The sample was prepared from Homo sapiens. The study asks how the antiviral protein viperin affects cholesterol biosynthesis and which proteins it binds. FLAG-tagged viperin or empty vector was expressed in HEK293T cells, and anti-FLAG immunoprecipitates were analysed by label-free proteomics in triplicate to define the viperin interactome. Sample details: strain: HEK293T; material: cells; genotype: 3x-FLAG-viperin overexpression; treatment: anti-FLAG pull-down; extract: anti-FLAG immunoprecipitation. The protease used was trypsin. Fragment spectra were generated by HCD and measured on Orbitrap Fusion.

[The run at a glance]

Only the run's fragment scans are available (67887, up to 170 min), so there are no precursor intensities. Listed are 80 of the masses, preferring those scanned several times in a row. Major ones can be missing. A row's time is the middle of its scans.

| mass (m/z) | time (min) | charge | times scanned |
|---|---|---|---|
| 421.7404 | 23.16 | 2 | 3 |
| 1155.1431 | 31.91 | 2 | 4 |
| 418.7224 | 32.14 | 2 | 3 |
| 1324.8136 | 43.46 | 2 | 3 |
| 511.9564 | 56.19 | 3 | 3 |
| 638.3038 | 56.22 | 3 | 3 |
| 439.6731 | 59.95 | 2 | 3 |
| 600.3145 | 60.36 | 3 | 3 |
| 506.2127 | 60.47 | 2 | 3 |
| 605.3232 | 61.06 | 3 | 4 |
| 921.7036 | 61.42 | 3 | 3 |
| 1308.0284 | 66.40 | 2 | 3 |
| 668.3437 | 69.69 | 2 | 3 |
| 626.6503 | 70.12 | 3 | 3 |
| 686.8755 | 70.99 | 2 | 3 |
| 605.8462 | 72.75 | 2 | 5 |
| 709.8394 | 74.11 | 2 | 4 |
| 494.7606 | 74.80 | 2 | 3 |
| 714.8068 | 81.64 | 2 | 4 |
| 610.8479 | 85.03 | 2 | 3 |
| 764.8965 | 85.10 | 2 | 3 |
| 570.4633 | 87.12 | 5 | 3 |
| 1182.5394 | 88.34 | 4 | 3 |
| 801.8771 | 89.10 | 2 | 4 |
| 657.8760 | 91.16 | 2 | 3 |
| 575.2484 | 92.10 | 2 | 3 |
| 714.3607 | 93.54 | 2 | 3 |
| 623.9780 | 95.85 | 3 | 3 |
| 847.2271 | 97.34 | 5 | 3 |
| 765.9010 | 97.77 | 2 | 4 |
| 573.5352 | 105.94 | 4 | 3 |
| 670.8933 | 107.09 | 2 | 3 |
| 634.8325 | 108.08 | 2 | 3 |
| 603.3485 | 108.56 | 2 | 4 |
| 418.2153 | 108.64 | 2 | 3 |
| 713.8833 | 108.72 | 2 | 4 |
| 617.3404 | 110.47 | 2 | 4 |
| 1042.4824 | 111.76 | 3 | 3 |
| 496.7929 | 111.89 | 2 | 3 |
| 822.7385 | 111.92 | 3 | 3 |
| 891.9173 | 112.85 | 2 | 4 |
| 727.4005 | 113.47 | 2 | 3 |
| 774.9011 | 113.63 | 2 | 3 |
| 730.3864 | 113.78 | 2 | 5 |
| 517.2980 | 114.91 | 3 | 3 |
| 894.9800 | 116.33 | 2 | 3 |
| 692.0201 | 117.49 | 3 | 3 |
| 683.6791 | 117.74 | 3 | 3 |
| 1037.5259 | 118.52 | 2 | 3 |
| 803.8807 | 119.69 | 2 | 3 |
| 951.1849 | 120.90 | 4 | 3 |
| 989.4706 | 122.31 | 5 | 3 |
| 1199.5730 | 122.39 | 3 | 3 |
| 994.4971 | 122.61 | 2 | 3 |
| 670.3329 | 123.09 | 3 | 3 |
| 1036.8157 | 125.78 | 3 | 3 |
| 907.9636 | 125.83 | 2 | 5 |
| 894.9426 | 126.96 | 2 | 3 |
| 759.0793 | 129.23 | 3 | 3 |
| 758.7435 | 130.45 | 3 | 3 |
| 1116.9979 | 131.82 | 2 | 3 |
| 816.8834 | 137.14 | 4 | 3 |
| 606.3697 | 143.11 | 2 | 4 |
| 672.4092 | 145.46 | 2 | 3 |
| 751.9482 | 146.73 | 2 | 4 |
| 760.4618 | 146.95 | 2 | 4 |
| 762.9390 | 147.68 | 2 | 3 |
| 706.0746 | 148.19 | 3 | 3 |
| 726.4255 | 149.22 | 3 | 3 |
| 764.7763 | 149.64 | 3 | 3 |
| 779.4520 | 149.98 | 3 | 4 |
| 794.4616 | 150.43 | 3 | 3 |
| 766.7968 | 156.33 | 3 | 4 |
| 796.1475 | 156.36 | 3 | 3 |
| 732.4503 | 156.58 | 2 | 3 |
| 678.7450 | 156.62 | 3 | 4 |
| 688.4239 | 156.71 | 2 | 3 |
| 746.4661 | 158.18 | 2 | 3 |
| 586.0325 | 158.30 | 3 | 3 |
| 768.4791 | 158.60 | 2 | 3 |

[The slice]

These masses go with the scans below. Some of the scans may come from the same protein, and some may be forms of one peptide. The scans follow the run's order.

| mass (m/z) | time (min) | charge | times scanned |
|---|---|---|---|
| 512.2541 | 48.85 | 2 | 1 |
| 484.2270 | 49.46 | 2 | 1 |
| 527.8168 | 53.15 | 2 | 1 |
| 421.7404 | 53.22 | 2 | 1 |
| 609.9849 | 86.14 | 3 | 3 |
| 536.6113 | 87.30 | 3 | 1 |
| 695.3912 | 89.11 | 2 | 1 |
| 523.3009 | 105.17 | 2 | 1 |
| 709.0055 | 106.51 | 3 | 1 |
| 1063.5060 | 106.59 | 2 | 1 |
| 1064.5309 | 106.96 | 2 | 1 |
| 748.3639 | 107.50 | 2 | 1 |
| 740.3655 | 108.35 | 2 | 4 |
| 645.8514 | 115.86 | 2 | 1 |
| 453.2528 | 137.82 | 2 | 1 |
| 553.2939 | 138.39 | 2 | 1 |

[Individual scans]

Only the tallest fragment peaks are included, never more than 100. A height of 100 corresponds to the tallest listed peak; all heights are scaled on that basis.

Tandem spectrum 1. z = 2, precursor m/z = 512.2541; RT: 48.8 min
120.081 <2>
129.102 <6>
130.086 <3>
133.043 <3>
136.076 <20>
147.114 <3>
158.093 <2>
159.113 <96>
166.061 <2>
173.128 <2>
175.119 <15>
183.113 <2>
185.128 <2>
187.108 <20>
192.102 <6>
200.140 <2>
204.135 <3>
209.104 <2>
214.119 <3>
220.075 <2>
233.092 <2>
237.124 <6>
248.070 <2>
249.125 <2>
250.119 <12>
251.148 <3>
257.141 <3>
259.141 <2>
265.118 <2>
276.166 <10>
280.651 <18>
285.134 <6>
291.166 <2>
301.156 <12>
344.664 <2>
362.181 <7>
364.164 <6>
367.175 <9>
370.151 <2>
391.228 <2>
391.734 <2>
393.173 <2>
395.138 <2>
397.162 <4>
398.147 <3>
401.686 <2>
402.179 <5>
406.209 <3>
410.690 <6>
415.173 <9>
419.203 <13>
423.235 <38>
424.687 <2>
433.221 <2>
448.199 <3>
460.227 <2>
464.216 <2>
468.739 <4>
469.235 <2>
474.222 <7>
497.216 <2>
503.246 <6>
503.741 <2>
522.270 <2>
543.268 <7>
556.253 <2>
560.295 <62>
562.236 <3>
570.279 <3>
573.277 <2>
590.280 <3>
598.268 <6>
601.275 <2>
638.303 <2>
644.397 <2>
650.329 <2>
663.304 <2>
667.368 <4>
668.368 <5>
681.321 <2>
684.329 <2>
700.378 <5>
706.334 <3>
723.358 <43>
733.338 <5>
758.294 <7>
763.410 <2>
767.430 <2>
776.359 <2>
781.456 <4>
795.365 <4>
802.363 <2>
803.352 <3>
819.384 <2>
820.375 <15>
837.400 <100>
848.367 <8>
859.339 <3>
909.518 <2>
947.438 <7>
Best hit: SVNYHFTR
Posterior probability: 0.99
From: S-adenosylmethionine-dependent nucleotide dehydratase RSAD2 (RSAD2, Q8WXG1)
Identified fragments:
imm. F 120.081
imm. Y 136.076
y(1)-NH3 158.093
a(2) 159.113
y(1) 175.119
b(2) 187.108
VN internal 214.119
FT internal 249.125
HF-CO internal 257.141
y(2)-NH3 259.141
y(2) 276.166
y(4)^2+ 280.651
HF internal 285.134
y(5)^2+ 362.181
y(3)-NH3 406.209
y(6)-NH3^2+ 410.690
NYH internal 415.173
y(6)^2+ 419.203
y(3) 423.235
YHF internal 448.199
y(7)-NH3^2+ 460.227
b(4) 464.216
y(7)^2+ 468.739
precursor-H2O^2+ 503.246
precursor-NH3^2+ 503.741
y(4)-NH3 543.268
y(4) 560.295
a(5) 573.277
b(5) 601.275
y(5)-NH3 706.334
y(5) 723.358
y(6)-H2O 819.384
y(6)-NH3 820.375
y(6) 837.400

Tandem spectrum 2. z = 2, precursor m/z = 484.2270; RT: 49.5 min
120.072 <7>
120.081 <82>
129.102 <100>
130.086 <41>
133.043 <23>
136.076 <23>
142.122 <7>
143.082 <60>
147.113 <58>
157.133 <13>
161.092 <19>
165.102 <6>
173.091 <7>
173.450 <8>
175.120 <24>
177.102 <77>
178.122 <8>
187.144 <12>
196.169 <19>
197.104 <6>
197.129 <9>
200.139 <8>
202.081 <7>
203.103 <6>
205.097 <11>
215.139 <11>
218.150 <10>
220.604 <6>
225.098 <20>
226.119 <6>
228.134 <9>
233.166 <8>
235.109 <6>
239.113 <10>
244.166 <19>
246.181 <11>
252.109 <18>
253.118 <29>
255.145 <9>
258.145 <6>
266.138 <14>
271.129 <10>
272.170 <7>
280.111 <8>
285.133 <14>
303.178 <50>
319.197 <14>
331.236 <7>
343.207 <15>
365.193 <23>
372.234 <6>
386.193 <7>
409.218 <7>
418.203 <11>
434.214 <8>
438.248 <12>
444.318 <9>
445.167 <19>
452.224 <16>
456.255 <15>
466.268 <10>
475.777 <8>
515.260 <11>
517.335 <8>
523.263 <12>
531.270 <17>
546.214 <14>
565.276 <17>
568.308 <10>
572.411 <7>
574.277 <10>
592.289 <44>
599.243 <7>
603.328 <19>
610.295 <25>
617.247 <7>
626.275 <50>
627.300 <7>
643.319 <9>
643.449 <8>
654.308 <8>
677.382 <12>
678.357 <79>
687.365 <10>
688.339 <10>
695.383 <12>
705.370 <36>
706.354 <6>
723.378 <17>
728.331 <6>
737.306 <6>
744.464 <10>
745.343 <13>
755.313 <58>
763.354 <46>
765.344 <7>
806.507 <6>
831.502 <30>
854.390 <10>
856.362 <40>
Best hit: GFC(cam)FHTAK
Posterior probability: 0.99
From: S-adenosylmethionine-dependent nucleotide dehydratase RSAD2 (RSAD2, Q8WXG1)
Identified fragments:
imm. F 120.081
y(1)-H2O 129.102
y(1)-NH3 130.086
imm. C(cam) 133.043
y(1) 147.113
a(2) 177.102
y(2)-H2O 200.139
b(2) 205.097
y(2) 218.150
y(3) 319.197
y(4)-H2O 438.248
C(cam)FH internal 445.167
y(4) 456.255
C(cam)FHT internal 546.214
y(5) 603.328
y(6)-H2O 745.343
y(6) 763.354

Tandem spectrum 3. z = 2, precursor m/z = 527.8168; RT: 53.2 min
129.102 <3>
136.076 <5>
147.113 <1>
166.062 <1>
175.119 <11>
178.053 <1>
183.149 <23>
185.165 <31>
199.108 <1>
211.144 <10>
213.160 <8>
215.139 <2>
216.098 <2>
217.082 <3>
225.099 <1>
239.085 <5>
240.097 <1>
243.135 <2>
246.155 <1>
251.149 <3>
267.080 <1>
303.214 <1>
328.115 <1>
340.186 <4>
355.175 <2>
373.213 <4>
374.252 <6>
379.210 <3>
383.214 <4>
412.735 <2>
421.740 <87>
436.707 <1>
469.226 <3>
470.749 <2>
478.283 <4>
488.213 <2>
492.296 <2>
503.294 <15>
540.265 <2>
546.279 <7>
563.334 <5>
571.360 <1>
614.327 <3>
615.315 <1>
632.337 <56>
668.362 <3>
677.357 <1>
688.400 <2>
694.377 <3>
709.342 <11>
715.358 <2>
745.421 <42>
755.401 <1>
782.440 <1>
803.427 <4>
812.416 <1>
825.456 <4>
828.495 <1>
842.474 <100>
Best hit: VLPLEEAKR
Posterior probability: 0.99
From: S-adenosylmethionine-dependent nucleotide dehydratase RSAD2 (RSAD2, Q8WXG1)
Identified fragments:
y(1) 175.119
LP-CO internal 183.149
a(2) 185.165
LP internal 211.144
b(2) 213.160
LE-CO internal 215.139
LE internal 243.135
y(2) 303.214
PLE internal 340.186
y(6)^2+ 373.213
y(3) 374.252
y(7)-H2O^2+ 412.735
y(7)^2+ 421.740
y(8)^2+ 478.283
y(4) 503.294
PLEEA internal 540.265
y(5)-H2O 614.327
y(5)-NH3 615.315
y(5) 632.337
PLEEAK internal 668.362
y(6) 745.421
y(7) 842.474

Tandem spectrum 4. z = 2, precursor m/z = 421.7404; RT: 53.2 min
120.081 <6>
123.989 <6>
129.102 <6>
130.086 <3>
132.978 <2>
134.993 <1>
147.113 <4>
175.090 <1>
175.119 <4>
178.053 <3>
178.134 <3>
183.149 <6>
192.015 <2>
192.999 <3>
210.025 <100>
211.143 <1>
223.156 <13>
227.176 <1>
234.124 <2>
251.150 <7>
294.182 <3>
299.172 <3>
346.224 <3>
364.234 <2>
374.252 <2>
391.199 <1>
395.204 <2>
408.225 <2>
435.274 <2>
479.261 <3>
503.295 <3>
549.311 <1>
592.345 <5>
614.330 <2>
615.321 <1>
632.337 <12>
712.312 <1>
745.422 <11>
Relative to scan 3, this peptide measures about 212.15 Da lighter. Recurring here: scan 3's y(1), y(3), y(4), y(5) and y(6).
Best hit: PLEEAKR
Posterior probability: 0.98
From: S-adenosylmethionine-dependent nucleotide dehydratase RSAD2 (RSAD2, Q8WXG1)
Identified fragments:
y(1) 175.119
a(2) 183.149
b(2) 211.143
y(3) 374.252
y(4) 503.295
y(5)-H2O 614.330
y(5) 632.337
y(6) 745.422

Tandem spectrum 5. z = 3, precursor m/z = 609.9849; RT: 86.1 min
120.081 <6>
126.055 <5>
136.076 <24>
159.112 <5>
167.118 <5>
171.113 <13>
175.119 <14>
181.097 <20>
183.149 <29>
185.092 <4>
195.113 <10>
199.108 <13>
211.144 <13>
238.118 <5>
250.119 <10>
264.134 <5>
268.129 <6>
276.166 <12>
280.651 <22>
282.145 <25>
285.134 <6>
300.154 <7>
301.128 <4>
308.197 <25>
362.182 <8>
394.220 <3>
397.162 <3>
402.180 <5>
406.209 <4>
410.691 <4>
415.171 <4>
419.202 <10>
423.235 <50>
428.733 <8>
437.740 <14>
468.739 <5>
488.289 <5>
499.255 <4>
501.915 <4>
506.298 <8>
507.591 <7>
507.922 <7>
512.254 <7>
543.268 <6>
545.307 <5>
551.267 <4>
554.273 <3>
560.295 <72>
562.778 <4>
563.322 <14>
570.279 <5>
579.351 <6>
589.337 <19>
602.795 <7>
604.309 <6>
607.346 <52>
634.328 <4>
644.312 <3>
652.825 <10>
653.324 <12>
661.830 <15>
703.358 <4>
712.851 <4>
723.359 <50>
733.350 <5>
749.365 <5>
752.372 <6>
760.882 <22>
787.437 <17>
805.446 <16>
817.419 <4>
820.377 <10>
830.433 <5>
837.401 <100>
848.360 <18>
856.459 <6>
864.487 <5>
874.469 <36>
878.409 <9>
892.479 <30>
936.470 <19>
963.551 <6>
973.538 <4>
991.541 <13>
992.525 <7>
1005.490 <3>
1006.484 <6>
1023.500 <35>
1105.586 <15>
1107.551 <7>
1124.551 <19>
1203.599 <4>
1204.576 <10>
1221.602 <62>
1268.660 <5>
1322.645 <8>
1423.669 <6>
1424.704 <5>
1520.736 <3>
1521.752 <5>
Relative to scan 1, this peptide measures about 804.44 Da heavier. Shared peaks include scan 1's y(3), y(4), y(4)^2+, y(5), y(5)^2+, y(6), y(6)^2+ and y(7)^2+. Moved by the same mass: that scan's b(2) to 991.541 (b(10) here), b(4) to 1268.660 (b(12) here).
Best hit: PPLPTTPTSVNYHFTR
Posterior probability: 0.99
From: S-adenosylmethionine-dependent nucleotide dehydratase RSAD2 (RSAD2, Q8WXG1)
Identified fragments:
imm. F 120.081
imm. Y 136.076
a(2) 167.118
PT-CO internal 171.113
y(1) 175.119
PT-H2O internal 181.097
PL-CO internal 183.149
b(2) 195.113
PT internal 199.108
PL internal 211.144
y(2) 276.166
y(4)^2+ 280.651
PTT-H2O internal 282.145
HF internal 285.134
PTT internal 300.154
YH internal 301.128
b(3) 308.197
y(5)^2+ 362.182
y(3)-NH3 406.209
y(6)-NH3^2+ 410.691
NYH internal 415.171
y(6)^2+ 419.202
y(3) 423.235
y(7)^2+ 468.739
b(5)-H2O 488.289
PTSVN internal 499.255
b(5) 506.298
y(13)^3+ 507.591
y(13)^3+ M+1 507.922
y(8)^2+ 512.254
y(4)-NH3 543.268
y(4) 560.295
y(9)^2+ 562.778
a(6) 579.351
b(6)-H2O 589.337
y(10)-NH3^2+ 602.795
precursor-NH3^3+ 604.309
b(6) 607.346
y(11)-H2O^2+ 652.825
y(11)-H2O^2+ M+1 653.324
y(11)^2+ 661.830
b(13)^2+ 703.358
y(5) 723.359
y(13)-NH3^2+ 752.372
y(13)^2+ 760.882
b(8)-H2O 787.437
b(8) 805.446
y(14)^2+ 817.419
y(6)-NH3 820.377
y(6) 837.401
a(9) 864.487
b(9)-H2O 874.469
b(9) 892.479
y(7) 936.470
a(10) 963.551
b(10)-H2O 973.538
b(10) 991.541
y(8)-H2O 1005.490
y(8)-NH3 1006.484
y(8) 1023.500
b(11) 1105.586
y(9) 1124.551
y(10)-H2O 1203.599
y(10)-NH3 1204.576
y(10) 1221.602
b(12) 1268.660
y(11) 1322.645

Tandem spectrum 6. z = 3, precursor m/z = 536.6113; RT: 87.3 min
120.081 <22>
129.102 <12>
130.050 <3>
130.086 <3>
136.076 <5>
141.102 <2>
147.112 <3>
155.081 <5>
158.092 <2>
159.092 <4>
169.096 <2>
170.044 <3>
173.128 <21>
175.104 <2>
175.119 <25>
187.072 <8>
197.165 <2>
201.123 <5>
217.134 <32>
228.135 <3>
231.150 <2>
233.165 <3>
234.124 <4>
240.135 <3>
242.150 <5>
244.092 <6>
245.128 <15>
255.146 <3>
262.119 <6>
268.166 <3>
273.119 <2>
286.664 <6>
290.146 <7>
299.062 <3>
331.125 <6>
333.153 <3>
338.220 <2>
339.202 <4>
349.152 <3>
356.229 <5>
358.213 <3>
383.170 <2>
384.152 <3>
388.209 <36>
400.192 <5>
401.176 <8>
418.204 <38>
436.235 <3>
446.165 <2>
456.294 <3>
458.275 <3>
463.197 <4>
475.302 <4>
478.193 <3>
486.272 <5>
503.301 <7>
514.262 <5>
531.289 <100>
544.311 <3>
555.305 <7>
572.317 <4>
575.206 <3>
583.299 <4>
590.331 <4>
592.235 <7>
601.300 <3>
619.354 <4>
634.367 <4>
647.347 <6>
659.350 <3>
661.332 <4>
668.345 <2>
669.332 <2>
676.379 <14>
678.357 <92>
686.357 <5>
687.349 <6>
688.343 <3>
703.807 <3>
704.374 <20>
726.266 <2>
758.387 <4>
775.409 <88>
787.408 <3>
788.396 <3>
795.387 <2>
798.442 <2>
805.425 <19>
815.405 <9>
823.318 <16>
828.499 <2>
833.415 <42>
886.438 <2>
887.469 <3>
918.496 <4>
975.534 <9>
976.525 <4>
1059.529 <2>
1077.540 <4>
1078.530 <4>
Best hit: KINFSGGEPFLQDR
Posterior probability: 0.99
From: S-adenosylmethionine-dependent nucleotide dehydratase RSAD2 (RSAD2, Q8WXG1)
Identified fragments:
imm. F 120.081
y(1)-NH3 158.092
y(1) 175.119
GE internal 187.072
PF-CO internal 217.134
IN internal 228.135
NF-CO internal 234.124
LQ internal 242.150
QD internal 244.092
PF internal 245.128
NF internal 262.119
y(2)-NH3 273.119
b(5)-H2O^2+ 286.664
y(2) 290.146
SGGE internal 331.125
b(3)-H2O 338.220
b(3)-NH3 339.202
NFS internal 349.152
b(3) 356.229
PFL internal 358.213
y(6)^2+ 388.209
y(3)-H2O 400.192
y(3)-NH3 401.176
y(3) 418.204
a(4) 475.302
b(4)-NH3 486.272
b(4) 503.301
y(4)-NH3 514.262
y(4) 531.289
b(5)-H2O 572.317
b(5) 590.331
PFLQD internal 601.300
a(6) 619.354
b(6) 647.347
y(5)-NH3 661.332
a(7) 676.379
y(5) 678.357
b(7)-H2O 686.357
b(7)-NH3 687.349
b(7) 704.374
y(6)-NH3 758.387
y(6) 775.409
a(8) 805.425
b(8)-H2O 815.405
b(8) 833.415
y(7)-H2O 886.438
b(10)-H2O 1059.529
b(10) 1077.540

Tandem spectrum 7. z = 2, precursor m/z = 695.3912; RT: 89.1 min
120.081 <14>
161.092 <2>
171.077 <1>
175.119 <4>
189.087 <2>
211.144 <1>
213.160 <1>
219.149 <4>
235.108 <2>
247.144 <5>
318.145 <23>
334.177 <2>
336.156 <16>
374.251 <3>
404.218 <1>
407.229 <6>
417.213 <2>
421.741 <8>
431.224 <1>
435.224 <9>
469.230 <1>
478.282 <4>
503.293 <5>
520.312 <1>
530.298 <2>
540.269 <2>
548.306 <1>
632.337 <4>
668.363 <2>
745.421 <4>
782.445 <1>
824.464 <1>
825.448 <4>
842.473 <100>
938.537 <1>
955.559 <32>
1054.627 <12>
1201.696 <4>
Against scan 3, the neutral mass is about 335.15 Da heavier. The peaks in common include scan 3's y(1), y(3), y(4), y(5), y(6), y(7), y(7)^2+ and y(8)^2+. Moved by the same mass: that scan's b(2) to 548.306 (b(5) here).
Best hit: TSFVLPLEEAKR
Posterior probability: 0.99
From: S-adenosylmethionine-dependent nucleotide dehydratase RSAD2 (RSAD2, Q8WXG1)
Identified fragments:
imm. F 120.081
a(2) 161.092
b(2)-H2O 171.077
y(1) 175.119
b(2) 189.087
LP internal 211.144
VL internal 213.160
FV-CO internal 219.149
SF internal 235.108
FV internal 247.144
b(3)-H2O 318.145
SFV internal 334.177
b(3) 336.156
y(3) 374.251
a(4) 407.229
b(4)-H2O 417.213
y(7)^2+ 421.741
b(4) 435.224
PLEE internal 469.230
y(8)^2+ 478.282
y(4) 503.293
a(5) 520.312
b(5)-H2O 530.298
PLEEA internal 540.269
b(5) 548.306
y(5) 632.337
PLEEAK internal 668.363
y(6) 745.421
y(7)-H2O 824.464
y(7)-NH3 825.448
y(7) 842.473
y(8)-NH3 938.537
y(8) 955.559
y(9) 1054.627
y(10) 1201.696

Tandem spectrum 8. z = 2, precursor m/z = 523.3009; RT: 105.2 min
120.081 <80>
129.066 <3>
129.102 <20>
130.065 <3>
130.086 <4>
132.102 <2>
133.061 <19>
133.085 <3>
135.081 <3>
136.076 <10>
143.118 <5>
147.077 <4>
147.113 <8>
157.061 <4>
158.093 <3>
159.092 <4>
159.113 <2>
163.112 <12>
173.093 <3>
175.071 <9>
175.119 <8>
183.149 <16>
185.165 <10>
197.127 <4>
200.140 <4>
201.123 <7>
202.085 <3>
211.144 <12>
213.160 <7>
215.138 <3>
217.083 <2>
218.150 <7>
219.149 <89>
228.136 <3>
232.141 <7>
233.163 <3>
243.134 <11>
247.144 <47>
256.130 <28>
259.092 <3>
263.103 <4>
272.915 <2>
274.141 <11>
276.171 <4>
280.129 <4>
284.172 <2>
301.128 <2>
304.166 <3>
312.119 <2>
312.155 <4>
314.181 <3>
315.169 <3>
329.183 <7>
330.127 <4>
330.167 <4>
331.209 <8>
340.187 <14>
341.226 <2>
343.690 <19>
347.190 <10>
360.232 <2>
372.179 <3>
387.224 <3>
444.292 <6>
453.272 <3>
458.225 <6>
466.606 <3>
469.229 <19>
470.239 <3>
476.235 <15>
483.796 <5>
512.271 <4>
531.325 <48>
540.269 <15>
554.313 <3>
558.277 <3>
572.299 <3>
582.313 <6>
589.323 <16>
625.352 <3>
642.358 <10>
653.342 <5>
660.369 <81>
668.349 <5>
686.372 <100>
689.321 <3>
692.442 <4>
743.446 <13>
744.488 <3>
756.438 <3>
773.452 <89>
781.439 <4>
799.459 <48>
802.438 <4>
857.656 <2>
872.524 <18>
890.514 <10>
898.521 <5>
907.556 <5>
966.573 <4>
Best hit: FVLPLEEAK
Posterior probability: 0.99
From: S-adenosylmethionine-dependent nucleotide dehydratase RSAD2 (RSAD2, Q8WXG1)
Identified fragments:
imm. F 120.081
y(1)-H2O 129.102
y(1)-NH3 130.086
y(1) 147.113
LP-CO internal 183.149
VL-CO internal 185.165
y(2)-H2O 200.140
y(2)-NH3 201.123
LP internal 211.144
VL internal 213.160
LE-CO internal 215.138
y(2) 218.150
a(2) 219.149
LE internal 243.134
b(2) 247.144
EE internal 259.092
EEA-H2O internal 312.119
y(3)-H2O 329.183
EEA internal 330.127
y(3)-NH3 330.167
PLE internal 340.187
y(6)^2+ 343.690
y(3) 347.190
b(3) 360.232
LEE internal 372.179
LPLE internal 453.272
y(4)-H2O 458.225
PLEE internal 469.229
y(4) 476.235
PLEEA internal 540.269
y(5)-NH3 572.299
y(5) 589.323
y(6) 686.372
y(7)-H2O 781.439
y(7) 799.459
y(8) 898.521

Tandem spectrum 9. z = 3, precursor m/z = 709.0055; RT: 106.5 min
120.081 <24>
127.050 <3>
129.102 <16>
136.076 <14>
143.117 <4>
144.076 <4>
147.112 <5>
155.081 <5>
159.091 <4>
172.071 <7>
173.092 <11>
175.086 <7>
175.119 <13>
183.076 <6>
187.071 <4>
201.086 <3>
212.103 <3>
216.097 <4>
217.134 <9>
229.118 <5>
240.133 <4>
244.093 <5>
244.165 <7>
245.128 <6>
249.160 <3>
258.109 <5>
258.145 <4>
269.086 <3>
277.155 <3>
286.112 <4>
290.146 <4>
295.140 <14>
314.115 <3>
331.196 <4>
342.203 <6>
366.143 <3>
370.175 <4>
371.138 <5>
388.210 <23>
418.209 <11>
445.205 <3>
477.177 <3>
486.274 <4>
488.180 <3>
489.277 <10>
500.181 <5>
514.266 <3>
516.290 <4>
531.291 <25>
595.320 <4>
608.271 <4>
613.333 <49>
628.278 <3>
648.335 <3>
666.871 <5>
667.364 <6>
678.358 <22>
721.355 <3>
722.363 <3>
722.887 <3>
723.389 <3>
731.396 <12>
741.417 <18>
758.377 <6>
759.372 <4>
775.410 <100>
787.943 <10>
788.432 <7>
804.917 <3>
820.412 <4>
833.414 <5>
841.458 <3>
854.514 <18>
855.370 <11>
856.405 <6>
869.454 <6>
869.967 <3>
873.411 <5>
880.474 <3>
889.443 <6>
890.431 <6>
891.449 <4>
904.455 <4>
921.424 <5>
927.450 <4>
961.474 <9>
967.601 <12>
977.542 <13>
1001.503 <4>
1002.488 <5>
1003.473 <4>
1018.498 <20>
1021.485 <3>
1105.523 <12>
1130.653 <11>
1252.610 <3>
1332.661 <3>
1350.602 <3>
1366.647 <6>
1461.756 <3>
Against scan 6, this peptide measures about 517.18 Da heavier. Recurring here: that scan's y(1), y(2), y(3), y(4), y(5), y(6) and y(6)^2+. Shifted by that mass: scan 6's b(3) to 873.411 (b(8) here), b(8) to 1350.602 (b(13) here).
Best hit: EAGMEKINFSGGEPFLQDR
Posterior probability: 0.99
From: S-adenosylmethionine-dependent nucleotide dehydratase RSAD2 (RSAD2, Q8WXG1)
Identified fragments:
imm. F 120.081
a(2) 173.092
y(1) 175.119
b(2)-H2O 183.076
GE internal 187.071
b(2) 201.086
QD-CO internal 216.097
PF-CO internal 217.134
EK-H2O internal 240.133
QD internal 244.093
PF internal 245.128
b(3) 258.109
EK internal 258.145
y(2) 290.146
b(4)-H2O 371.138
y(6)^2+ 388.210
y(3) 418.209
PFLQ internal 486.274
b(5)-H2O 500.181
y(4)-NH3 514.266
y(4) 531.291
b(6)-H2O 628.278
y(5) 678.358
y(6)-NH3 758.377
b(7) 759.372
y(6) 775.410
b(8) 873.411
y(7) 904.455
y(8) 961.474
y(9) 1018.498
y(10) 1105.523
y(11) 1252.610
b(13) 1350.602
y(12) 1366.647

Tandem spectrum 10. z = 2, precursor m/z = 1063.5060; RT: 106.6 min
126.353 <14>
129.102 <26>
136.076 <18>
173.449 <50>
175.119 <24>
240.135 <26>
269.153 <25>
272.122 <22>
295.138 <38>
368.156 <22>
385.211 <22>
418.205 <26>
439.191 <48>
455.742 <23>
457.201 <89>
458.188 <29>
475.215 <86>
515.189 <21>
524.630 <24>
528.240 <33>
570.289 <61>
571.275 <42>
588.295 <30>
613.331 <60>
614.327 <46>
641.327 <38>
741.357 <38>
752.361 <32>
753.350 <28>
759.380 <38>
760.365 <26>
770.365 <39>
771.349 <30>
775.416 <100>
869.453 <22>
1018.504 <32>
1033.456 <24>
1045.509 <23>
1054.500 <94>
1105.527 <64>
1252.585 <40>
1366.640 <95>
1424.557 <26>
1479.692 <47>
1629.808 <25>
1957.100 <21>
Best hit: EAGMEKINFSGGEPFLQDR picked at isotope +1
Posterior probability: 0.90
From: S-adenosylmethionine-dependent nucleotide dehydratase RSAD2 (RSAD2, Q8WXG1)
Identified fragments:
y(1) 175.119
y(3) 418.205
b(7)-H2O 741.357
b(7) 759.380
y(6) 775.416
y(9) 1018.504
precursor-NH3^2+ 1054.500
y(10) 1105.527
y(11) 1252.585
y(12) 1366.640

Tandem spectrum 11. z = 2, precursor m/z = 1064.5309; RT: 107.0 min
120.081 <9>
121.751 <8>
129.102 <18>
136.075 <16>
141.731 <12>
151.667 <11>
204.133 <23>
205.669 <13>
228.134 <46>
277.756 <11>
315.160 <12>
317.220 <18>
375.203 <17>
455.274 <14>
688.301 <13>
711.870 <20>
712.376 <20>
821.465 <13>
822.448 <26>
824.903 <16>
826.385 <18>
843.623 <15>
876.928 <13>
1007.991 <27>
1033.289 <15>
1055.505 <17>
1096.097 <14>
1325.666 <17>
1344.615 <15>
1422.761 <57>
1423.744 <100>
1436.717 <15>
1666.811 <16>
Best hit: INFSGGEPFLQDRGEYLGK picked at isotope +1
Posterior probability: 0.90
From: S-adenosylmethionine-dependent nucleotide dehydratase RSAD2 (RSAD2, Q8WXG1)
Identified fragments:
imm. F 120.081
y(1)-H2O 129.102
imm. Y 136.075
y(2) 204.133
b(2) 228.134
y(3) 317.220
b(3) 375.203
b(7)-NH3 688.301
y(12)^2+ 711.870
y(12)^2+ M+1 712.376
y(7) 822.448
y(15)-NH3^2+ 824.903
y(16)^2+ 876.928
precursor-NH3^2+ 1055.505
y(11) 1325.666
y(12) 1422.761

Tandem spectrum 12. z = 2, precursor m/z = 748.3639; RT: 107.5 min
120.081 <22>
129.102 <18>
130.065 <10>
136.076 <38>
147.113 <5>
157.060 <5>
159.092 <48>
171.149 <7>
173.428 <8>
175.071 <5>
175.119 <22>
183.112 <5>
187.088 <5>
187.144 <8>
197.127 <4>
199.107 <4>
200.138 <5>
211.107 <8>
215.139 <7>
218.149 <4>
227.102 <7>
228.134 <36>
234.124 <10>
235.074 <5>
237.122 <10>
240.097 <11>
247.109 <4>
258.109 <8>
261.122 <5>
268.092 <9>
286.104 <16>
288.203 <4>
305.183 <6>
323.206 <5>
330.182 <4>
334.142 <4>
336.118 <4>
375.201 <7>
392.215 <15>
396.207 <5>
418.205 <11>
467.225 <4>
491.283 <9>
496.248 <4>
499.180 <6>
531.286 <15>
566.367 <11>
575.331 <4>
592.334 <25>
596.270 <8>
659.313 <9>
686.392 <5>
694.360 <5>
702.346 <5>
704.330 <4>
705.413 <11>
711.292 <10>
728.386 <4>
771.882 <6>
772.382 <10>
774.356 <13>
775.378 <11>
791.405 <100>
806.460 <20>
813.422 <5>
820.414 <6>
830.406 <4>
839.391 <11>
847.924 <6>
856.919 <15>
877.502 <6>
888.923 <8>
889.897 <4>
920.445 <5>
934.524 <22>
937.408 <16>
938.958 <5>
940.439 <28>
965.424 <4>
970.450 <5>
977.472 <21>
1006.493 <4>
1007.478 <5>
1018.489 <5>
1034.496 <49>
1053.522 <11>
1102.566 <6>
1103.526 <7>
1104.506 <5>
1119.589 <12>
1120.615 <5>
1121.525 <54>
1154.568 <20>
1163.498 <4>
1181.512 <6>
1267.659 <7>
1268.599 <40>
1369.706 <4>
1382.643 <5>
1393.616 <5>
Relative to scan 6, this peptide measures about 112.10 Da lighter. The peaks in common include that scan's y(1), y(3) and y(4). Shifted by that mass: that scan's b(10) to 965.424 (b(9) here).
Best hit: INFSGGEP(ox)FLQDR
Posterior probability: 0.70
From: S-adenosylmethionine-dependent nucleotide dehydratase RSAD2 (RSAD2, Q8WXG1), if the peptide is right
Identified fragments:
imm. F 120.081
y(1) 175.119
a(2) 200.138
b(2)-NH3 211.107
b(2) 228.134
b(3) 375.201
y(6)^2+ 396.207
y(3) 418.205
y(4) 531.286
y(6) 791.405
y(7) 920.445
b(9) 965.424
y(8) 977.472
y(9) 1034.496
y(10)-H2O 1103.526
y(10)-NH3 1104.506
y(10) 1121.525
y(11) 1268.599
y(12) 1382.643

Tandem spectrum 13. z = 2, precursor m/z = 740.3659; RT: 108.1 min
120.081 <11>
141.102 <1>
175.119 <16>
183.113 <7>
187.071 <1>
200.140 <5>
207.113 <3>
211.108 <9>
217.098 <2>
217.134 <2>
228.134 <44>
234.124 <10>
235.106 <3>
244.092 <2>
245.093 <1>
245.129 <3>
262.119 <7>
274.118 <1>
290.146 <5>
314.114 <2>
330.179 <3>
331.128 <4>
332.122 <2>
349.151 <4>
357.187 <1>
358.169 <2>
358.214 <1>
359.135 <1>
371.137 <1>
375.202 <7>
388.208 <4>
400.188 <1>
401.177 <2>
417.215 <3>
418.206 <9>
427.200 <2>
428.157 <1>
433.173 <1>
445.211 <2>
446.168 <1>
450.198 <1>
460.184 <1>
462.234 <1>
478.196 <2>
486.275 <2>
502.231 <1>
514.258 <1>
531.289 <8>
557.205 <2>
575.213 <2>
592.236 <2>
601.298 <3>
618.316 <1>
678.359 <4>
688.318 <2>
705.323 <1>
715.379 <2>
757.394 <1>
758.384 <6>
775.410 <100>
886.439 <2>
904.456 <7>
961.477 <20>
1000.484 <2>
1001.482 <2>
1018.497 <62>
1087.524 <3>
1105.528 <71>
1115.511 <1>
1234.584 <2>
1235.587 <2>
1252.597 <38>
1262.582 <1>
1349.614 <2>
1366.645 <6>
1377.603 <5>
Compared with scan 6, the neutral mass is about 128.09 Da lighter. Shared peaks include scan 6's y(1), y(2), y(3), y(4), y(5), y(6) and y(6)^2+. Moved by the same mass: scan 6's b(3) to 228.134 (b(2) here), b(4) to 375.202 (b(3) here), b(5) to 462.234 (b(4) here), b(8) to 705.323 (b(7) here).
Best hit: INFSGGEPFLQDR
Posterior probability: 0.99
From: S-adenosylmethionine-dependent nucleotide dehydratase RSAD2 (RSAD2, Q8WXG1)
Identified fragments:
imm. F 120.081
y(1) 175.119
GE internal 187.071
a(2) 200.140
FS-CO internal 207.113
b(2)-NH3 211.108
FS-H2O internal 217.098
PF-CO internal 217.134
b(2) 228.134
NF-CO internal 234.124
FS internal 235.106
QD internal 244.092
PF internal 245.129
NF internal 262.119
y(2) 290.146
NFS internal 349.151
PFL internal 358.214
b(3) 375.202
y(6)^2+ 388.208
y(3)-NH3 401.177
y(3) 418.206
b(4)-NH3 445.211
b(4) 462.234
PFLQ internal 486.275
b(5)-NH3 502.231
y(4)-NH3 514.258
y(4) 531.289
PFLQD internal 601.298
y(5) 678.359
b(7) 705.323
y(6)-H2O 757.394
y(6)-NH3 758.384
y(6) 775.410
y(7)-H2O 886.439
y(7) 904.456
y(8) 961.477
y(9)-H2O 1000.484
y(9) 1018.497
y(10)-H2O 1087.524
y(10) 1105.528
y(11)-H2O 1234.584
y(11)-H2O M+1 1235.587
y(11) 1252.597
y(12)-NH3 1349.614
y(12) 1366.645

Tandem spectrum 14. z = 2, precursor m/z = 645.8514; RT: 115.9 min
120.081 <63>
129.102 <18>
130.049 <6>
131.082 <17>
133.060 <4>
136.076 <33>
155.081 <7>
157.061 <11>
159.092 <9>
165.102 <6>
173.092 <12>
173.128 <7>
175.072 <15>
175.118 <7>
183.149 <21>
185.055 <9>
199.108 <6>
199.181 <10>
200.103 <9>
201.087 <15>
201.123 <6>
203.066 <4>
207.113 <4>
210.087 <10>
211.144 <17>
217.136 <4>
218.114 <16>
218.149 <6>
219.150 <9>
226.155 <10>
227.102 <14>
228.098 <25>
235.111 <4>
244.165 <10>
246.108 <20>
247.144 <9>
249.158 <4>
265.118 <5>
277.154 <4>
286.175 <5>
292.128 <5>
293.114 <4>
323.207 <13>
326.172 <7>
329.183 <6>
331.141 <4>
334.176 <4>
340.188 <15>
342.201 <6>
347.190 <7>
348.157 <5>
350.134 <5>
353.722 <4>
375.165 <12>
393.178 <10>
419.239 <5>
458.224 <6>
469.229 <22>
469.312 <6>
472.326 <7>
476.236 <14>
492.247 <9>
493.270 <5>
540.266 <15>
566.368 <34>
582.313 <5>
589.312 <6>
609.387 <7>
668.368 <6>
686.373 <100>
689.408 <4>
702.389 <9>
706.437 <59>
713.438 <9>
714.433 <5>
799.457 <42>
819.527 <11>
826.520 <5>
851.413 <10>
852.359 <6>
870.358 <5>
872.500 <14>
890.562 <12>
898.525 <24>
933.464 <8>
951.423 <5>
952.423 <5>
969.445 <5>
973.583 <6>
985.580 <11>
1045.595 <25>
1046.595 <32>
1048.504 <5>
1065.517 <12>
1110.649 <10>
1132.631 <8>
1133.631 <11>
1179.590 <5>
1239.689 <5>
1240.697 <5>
Compared with scan 8, the neutral mass is about 245.10 Da heavier. Shared peaks include scan 8's y(2), y(3), y(4), y(6), y(7) and y(8). Moved by the same mass: that scan's b(2) to 492.247 (b(4) here).
Best hit: (cam)-TSFVLPLEEAK
Posterior probability: 0.85
From: S-adenosylmethionine-dependent nucleotide dehydratase RSAD2 (RSAD2, Q8WXG1)
Identified fragments:
imm. F 120.081
y(1)-H2O 129.102
a(1) 131.082
y(2)-NH3 201.123
a(2) 218.114
y(2) 218.149
b(2)-H2O 228.098
b(2) 246.108
y(3)-H2O 329.183
SFV internal 334.176
PLE internal 340.188
y(3) 347.190
b(3)-H2O 375.165
b(3) 393.178
y(4)-H2O 458.224
PLEE internal 469.229
y(4) 476.236
b(4) 492.247
PLEEA internal 540.266
y(6)-H2O 668.368
y(6) 686.373
b(6) 702.389
y(7) 799.457
y(8) 898.525
y(9) 1045.595
y(9) M+1 1046.595
y(10) 1132.631
y(10) M+1 1133.631

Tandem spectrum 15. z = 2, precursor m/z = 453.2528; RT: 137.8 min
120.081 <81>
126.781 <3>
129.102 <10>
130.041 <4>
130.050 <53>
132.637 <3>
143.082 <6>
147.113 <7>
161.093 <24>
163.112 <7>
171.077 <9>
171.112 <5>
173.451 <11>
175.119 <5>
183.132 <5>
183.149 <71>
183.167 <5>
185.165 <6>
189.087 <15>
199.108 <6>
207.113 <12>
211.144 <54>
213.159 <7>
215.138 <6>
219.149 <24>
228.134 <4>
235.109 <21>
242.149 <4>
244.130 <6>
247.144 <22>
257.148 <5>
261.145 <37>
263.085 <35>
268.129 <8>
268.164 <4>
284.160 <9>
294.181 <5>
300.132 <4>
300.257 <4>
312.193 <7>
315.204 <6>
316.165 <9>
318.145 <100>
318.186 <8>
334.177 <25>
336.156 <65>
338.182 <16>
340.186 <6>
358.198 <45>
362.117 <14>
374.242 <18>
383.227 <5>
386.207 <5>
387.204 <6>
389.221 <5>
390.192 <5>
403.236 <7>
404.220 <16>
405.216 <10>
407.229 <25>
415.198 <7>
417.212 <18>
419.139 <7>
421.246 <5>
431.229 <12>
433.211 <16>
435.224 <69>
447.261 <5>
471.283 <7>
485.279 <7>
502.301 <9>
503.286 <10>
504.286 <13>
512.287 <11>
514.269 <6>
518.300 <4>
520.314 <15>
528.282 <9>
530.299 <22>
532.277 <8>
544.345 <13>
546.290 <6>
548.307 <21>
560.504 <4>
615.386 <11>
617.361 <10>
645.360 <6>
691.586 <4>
Relative to scan 7, this peptide measures about 484.28 Da lighter. Shared peaks include scan 7's b(2), b(3), b(4) and b(5). Shifted by that mass: that scan's y(6) to 261.145 (y(2) here), y(7) to 358.198 (y(3) here), y(8) to 471.283 (y(4) here).
Best hit: TSFVLPLE
Posterior probability: 0.95
From: S-adenosylmethionine-dependent nucleotide dehydratase RSAD2 (RSAD2, Q8WXG1)
Identified fragments:
imm. F 120.081
y(1)-H2O 130.050
a(2) 161.093
b(2)-H2O 171.077
LP-CO internal 183.149
VL-CO internal 185.165
b(2) 189.087
SF-CO internal 207.113
LP internal 211.144
VL internal 213.159
FV-CO internal 219.149
SF internal 235.109
FV internal 247.144
y(2) 261.145
SFV-H2O internal 316.165
b(3)-H2O 318.145
SFV internal 334.177
b(3) 336.156
y(3)-H2O 340.186
y(3) 358.198
a(4) 407.229
b(4)-H2O 417.212
b(4) 435.224
SFVL internal 447.261
y(4) 471.283
a(5) 520.314
b(5)-H2O 530.299
b(5) 548.307
a(6) 617.361
b(6) 645.360

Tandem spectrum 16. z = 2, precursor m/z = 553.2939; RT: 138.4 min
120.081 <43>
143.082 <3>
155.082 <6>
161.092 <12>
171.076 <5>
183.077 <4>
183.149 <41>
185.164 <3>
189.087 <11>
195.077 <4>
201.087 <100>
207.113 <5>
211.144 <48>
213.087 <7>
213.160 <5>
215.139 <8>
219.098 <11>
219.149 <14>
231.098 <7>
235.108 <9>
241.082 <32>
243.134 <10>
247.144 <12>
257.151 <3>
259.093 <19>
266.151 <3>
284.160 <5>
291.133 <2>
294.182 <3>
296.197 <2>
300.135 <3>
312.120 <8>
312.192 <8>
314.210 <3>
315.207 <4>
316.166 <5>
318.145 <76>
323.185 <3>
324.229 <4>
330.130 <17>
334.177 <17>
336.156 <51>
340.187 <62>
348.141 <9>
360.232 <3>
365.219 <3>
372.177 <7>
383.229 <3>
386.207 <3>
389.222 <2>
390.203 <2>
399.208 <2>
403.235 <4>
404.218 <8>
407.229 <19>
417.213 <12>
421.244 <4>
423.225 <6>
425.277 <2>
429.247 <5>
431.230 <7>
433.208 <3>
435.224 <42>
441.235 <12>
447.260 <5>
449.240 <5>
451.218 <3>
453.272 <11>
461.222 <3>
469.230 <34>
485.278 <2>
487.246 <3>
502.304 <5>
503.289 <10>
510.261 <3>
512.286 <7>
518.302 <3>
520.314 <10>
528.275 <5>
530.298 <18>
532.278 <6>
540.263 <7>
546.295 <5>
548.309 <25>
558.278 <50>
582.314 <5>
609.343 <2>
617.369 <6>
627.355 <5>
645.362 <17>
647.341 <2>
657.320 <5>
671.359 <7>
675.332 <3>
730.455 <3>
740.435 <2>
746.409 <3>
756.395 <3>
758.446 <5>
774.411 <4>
Relative to scan 15, this peptide measures about 200.08 Da heavier. The peaks in common include that scan's b(2), b(3), b(4), b(5) and b(6). Moved by the same mass: scan 15's y(2) to 461.222 (y(4) here), y(3) to 558.278 (y(5) here), y(4) to 671.359 (y(6) here).
Best hit: TSFVLPLEEA
Posterior probability: 0.99
From: S-adenosylmethionine-dependent nucleotide dehydratase RSAD2 (RSAD2, Q8WXG1)
Identified fragments:
imm. F 120.081
a(2) 161.092
b(2)-H2O 171.076
LP-CO internal 183.149
VL-CO internal 185.164
b(2) 189.087
y(2)-H2O 201.087
SF-CO internal 207.113
LP internal 211.144
VL internal 213.160
LE-CO internal 215.139
y(2) 219.098
FV-CO internal 219.149
EE-CO internal 231.098
SF internal 235.108
EE-H2O internal 241.082
LE internal 243.134
FV internal 247.144
EE internal 259.093
SFV-H2O internal 316.166
b(3)-H2O 318.145
LPL internal 324.229
y(3)-H2O 330.130
SFV internal 334.177
b(3) 336.156
PLE internal 340.187
y(3) 348.141
FVL internal 360.232
LEE internal 372.177
a(4) 407.229
b(4)-H2O 417.213
b(4) 435.224
SFVL internal 447.260
LPLE internal 453.272
y(4) 461.222
PLEE internal 469.230
a(5) 520.314
b(5)-H2O 530.298
y(5)-H2O 540.263
b(5) 548.309
y(5) 558.278
a(6) 617.369
b(6)-H2O 627.355
b(6) 645.362
y(6) 671.359
a(7) 730.455
b(7)-H2O 740.435
b(7) 758.446

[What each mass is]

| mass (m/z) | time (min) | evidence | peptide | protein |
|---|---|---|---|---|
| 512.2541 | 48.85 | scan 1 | SVNYHFTR | RSAD2 |
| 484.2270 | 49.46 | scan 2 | GFC(cam)FHTAK | RSAD2 |
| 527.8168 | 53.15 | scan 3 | VLPLEEAKR | RSAD2 |
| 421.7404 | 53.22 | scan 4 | PLEEAKR | RSAD2 |
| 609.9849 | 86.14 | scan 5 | PPLPTTPTSVNYHFTR | RSAD2 |
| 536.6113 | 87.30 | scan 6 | KINFSGGEPFLQDR | RSAD2 |
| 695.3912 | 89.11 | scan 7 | TSFVLPLEEAKR | RSAD2 |
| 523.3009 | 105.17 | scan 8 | FVLPLEEAK | RSAD2 |
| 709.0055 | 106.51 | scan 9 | EAGMEKINFSGGEPFLQDR | RSAD2 |
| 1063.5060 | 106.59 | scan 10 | EAGMEKINFSGGEPFLQDR picked at isotope +1 | RSAD2 |
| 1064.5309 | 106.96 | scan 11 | INFSGGEPFLQDRGEYLGK picked at isotope +1 | RSAD2 |
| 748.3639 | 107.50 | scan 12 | INFSGGEP(ox)FLQDR (uncertain) | RSAD2, if the peptide is right |
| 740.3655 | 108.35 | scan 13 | INFSGGEPFLQDR | RSAD2 |
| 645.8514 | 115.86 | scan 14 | (cam)-TSFVLPLEEAK | RSAD2 |
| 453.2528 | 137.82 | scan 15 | TSFVLPLE | RSAD2 |
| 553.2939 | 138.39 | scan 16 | TSFVLPLEEA | RSAD2 |

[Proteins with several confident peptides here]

- Scans 1, 2, 3, 4, 5, 6, 7, 8, 9, 10, 11, 13, 14, 15 and 16: 14 peptides of S-adenosylmethionine-dependent nucleotide dehydratase RSAD2 (RSAD2, Q8WXG1). These scans cover residues 66-81, 88-107 and 114-138 of its 361 residues. Scan 12 may belong here too.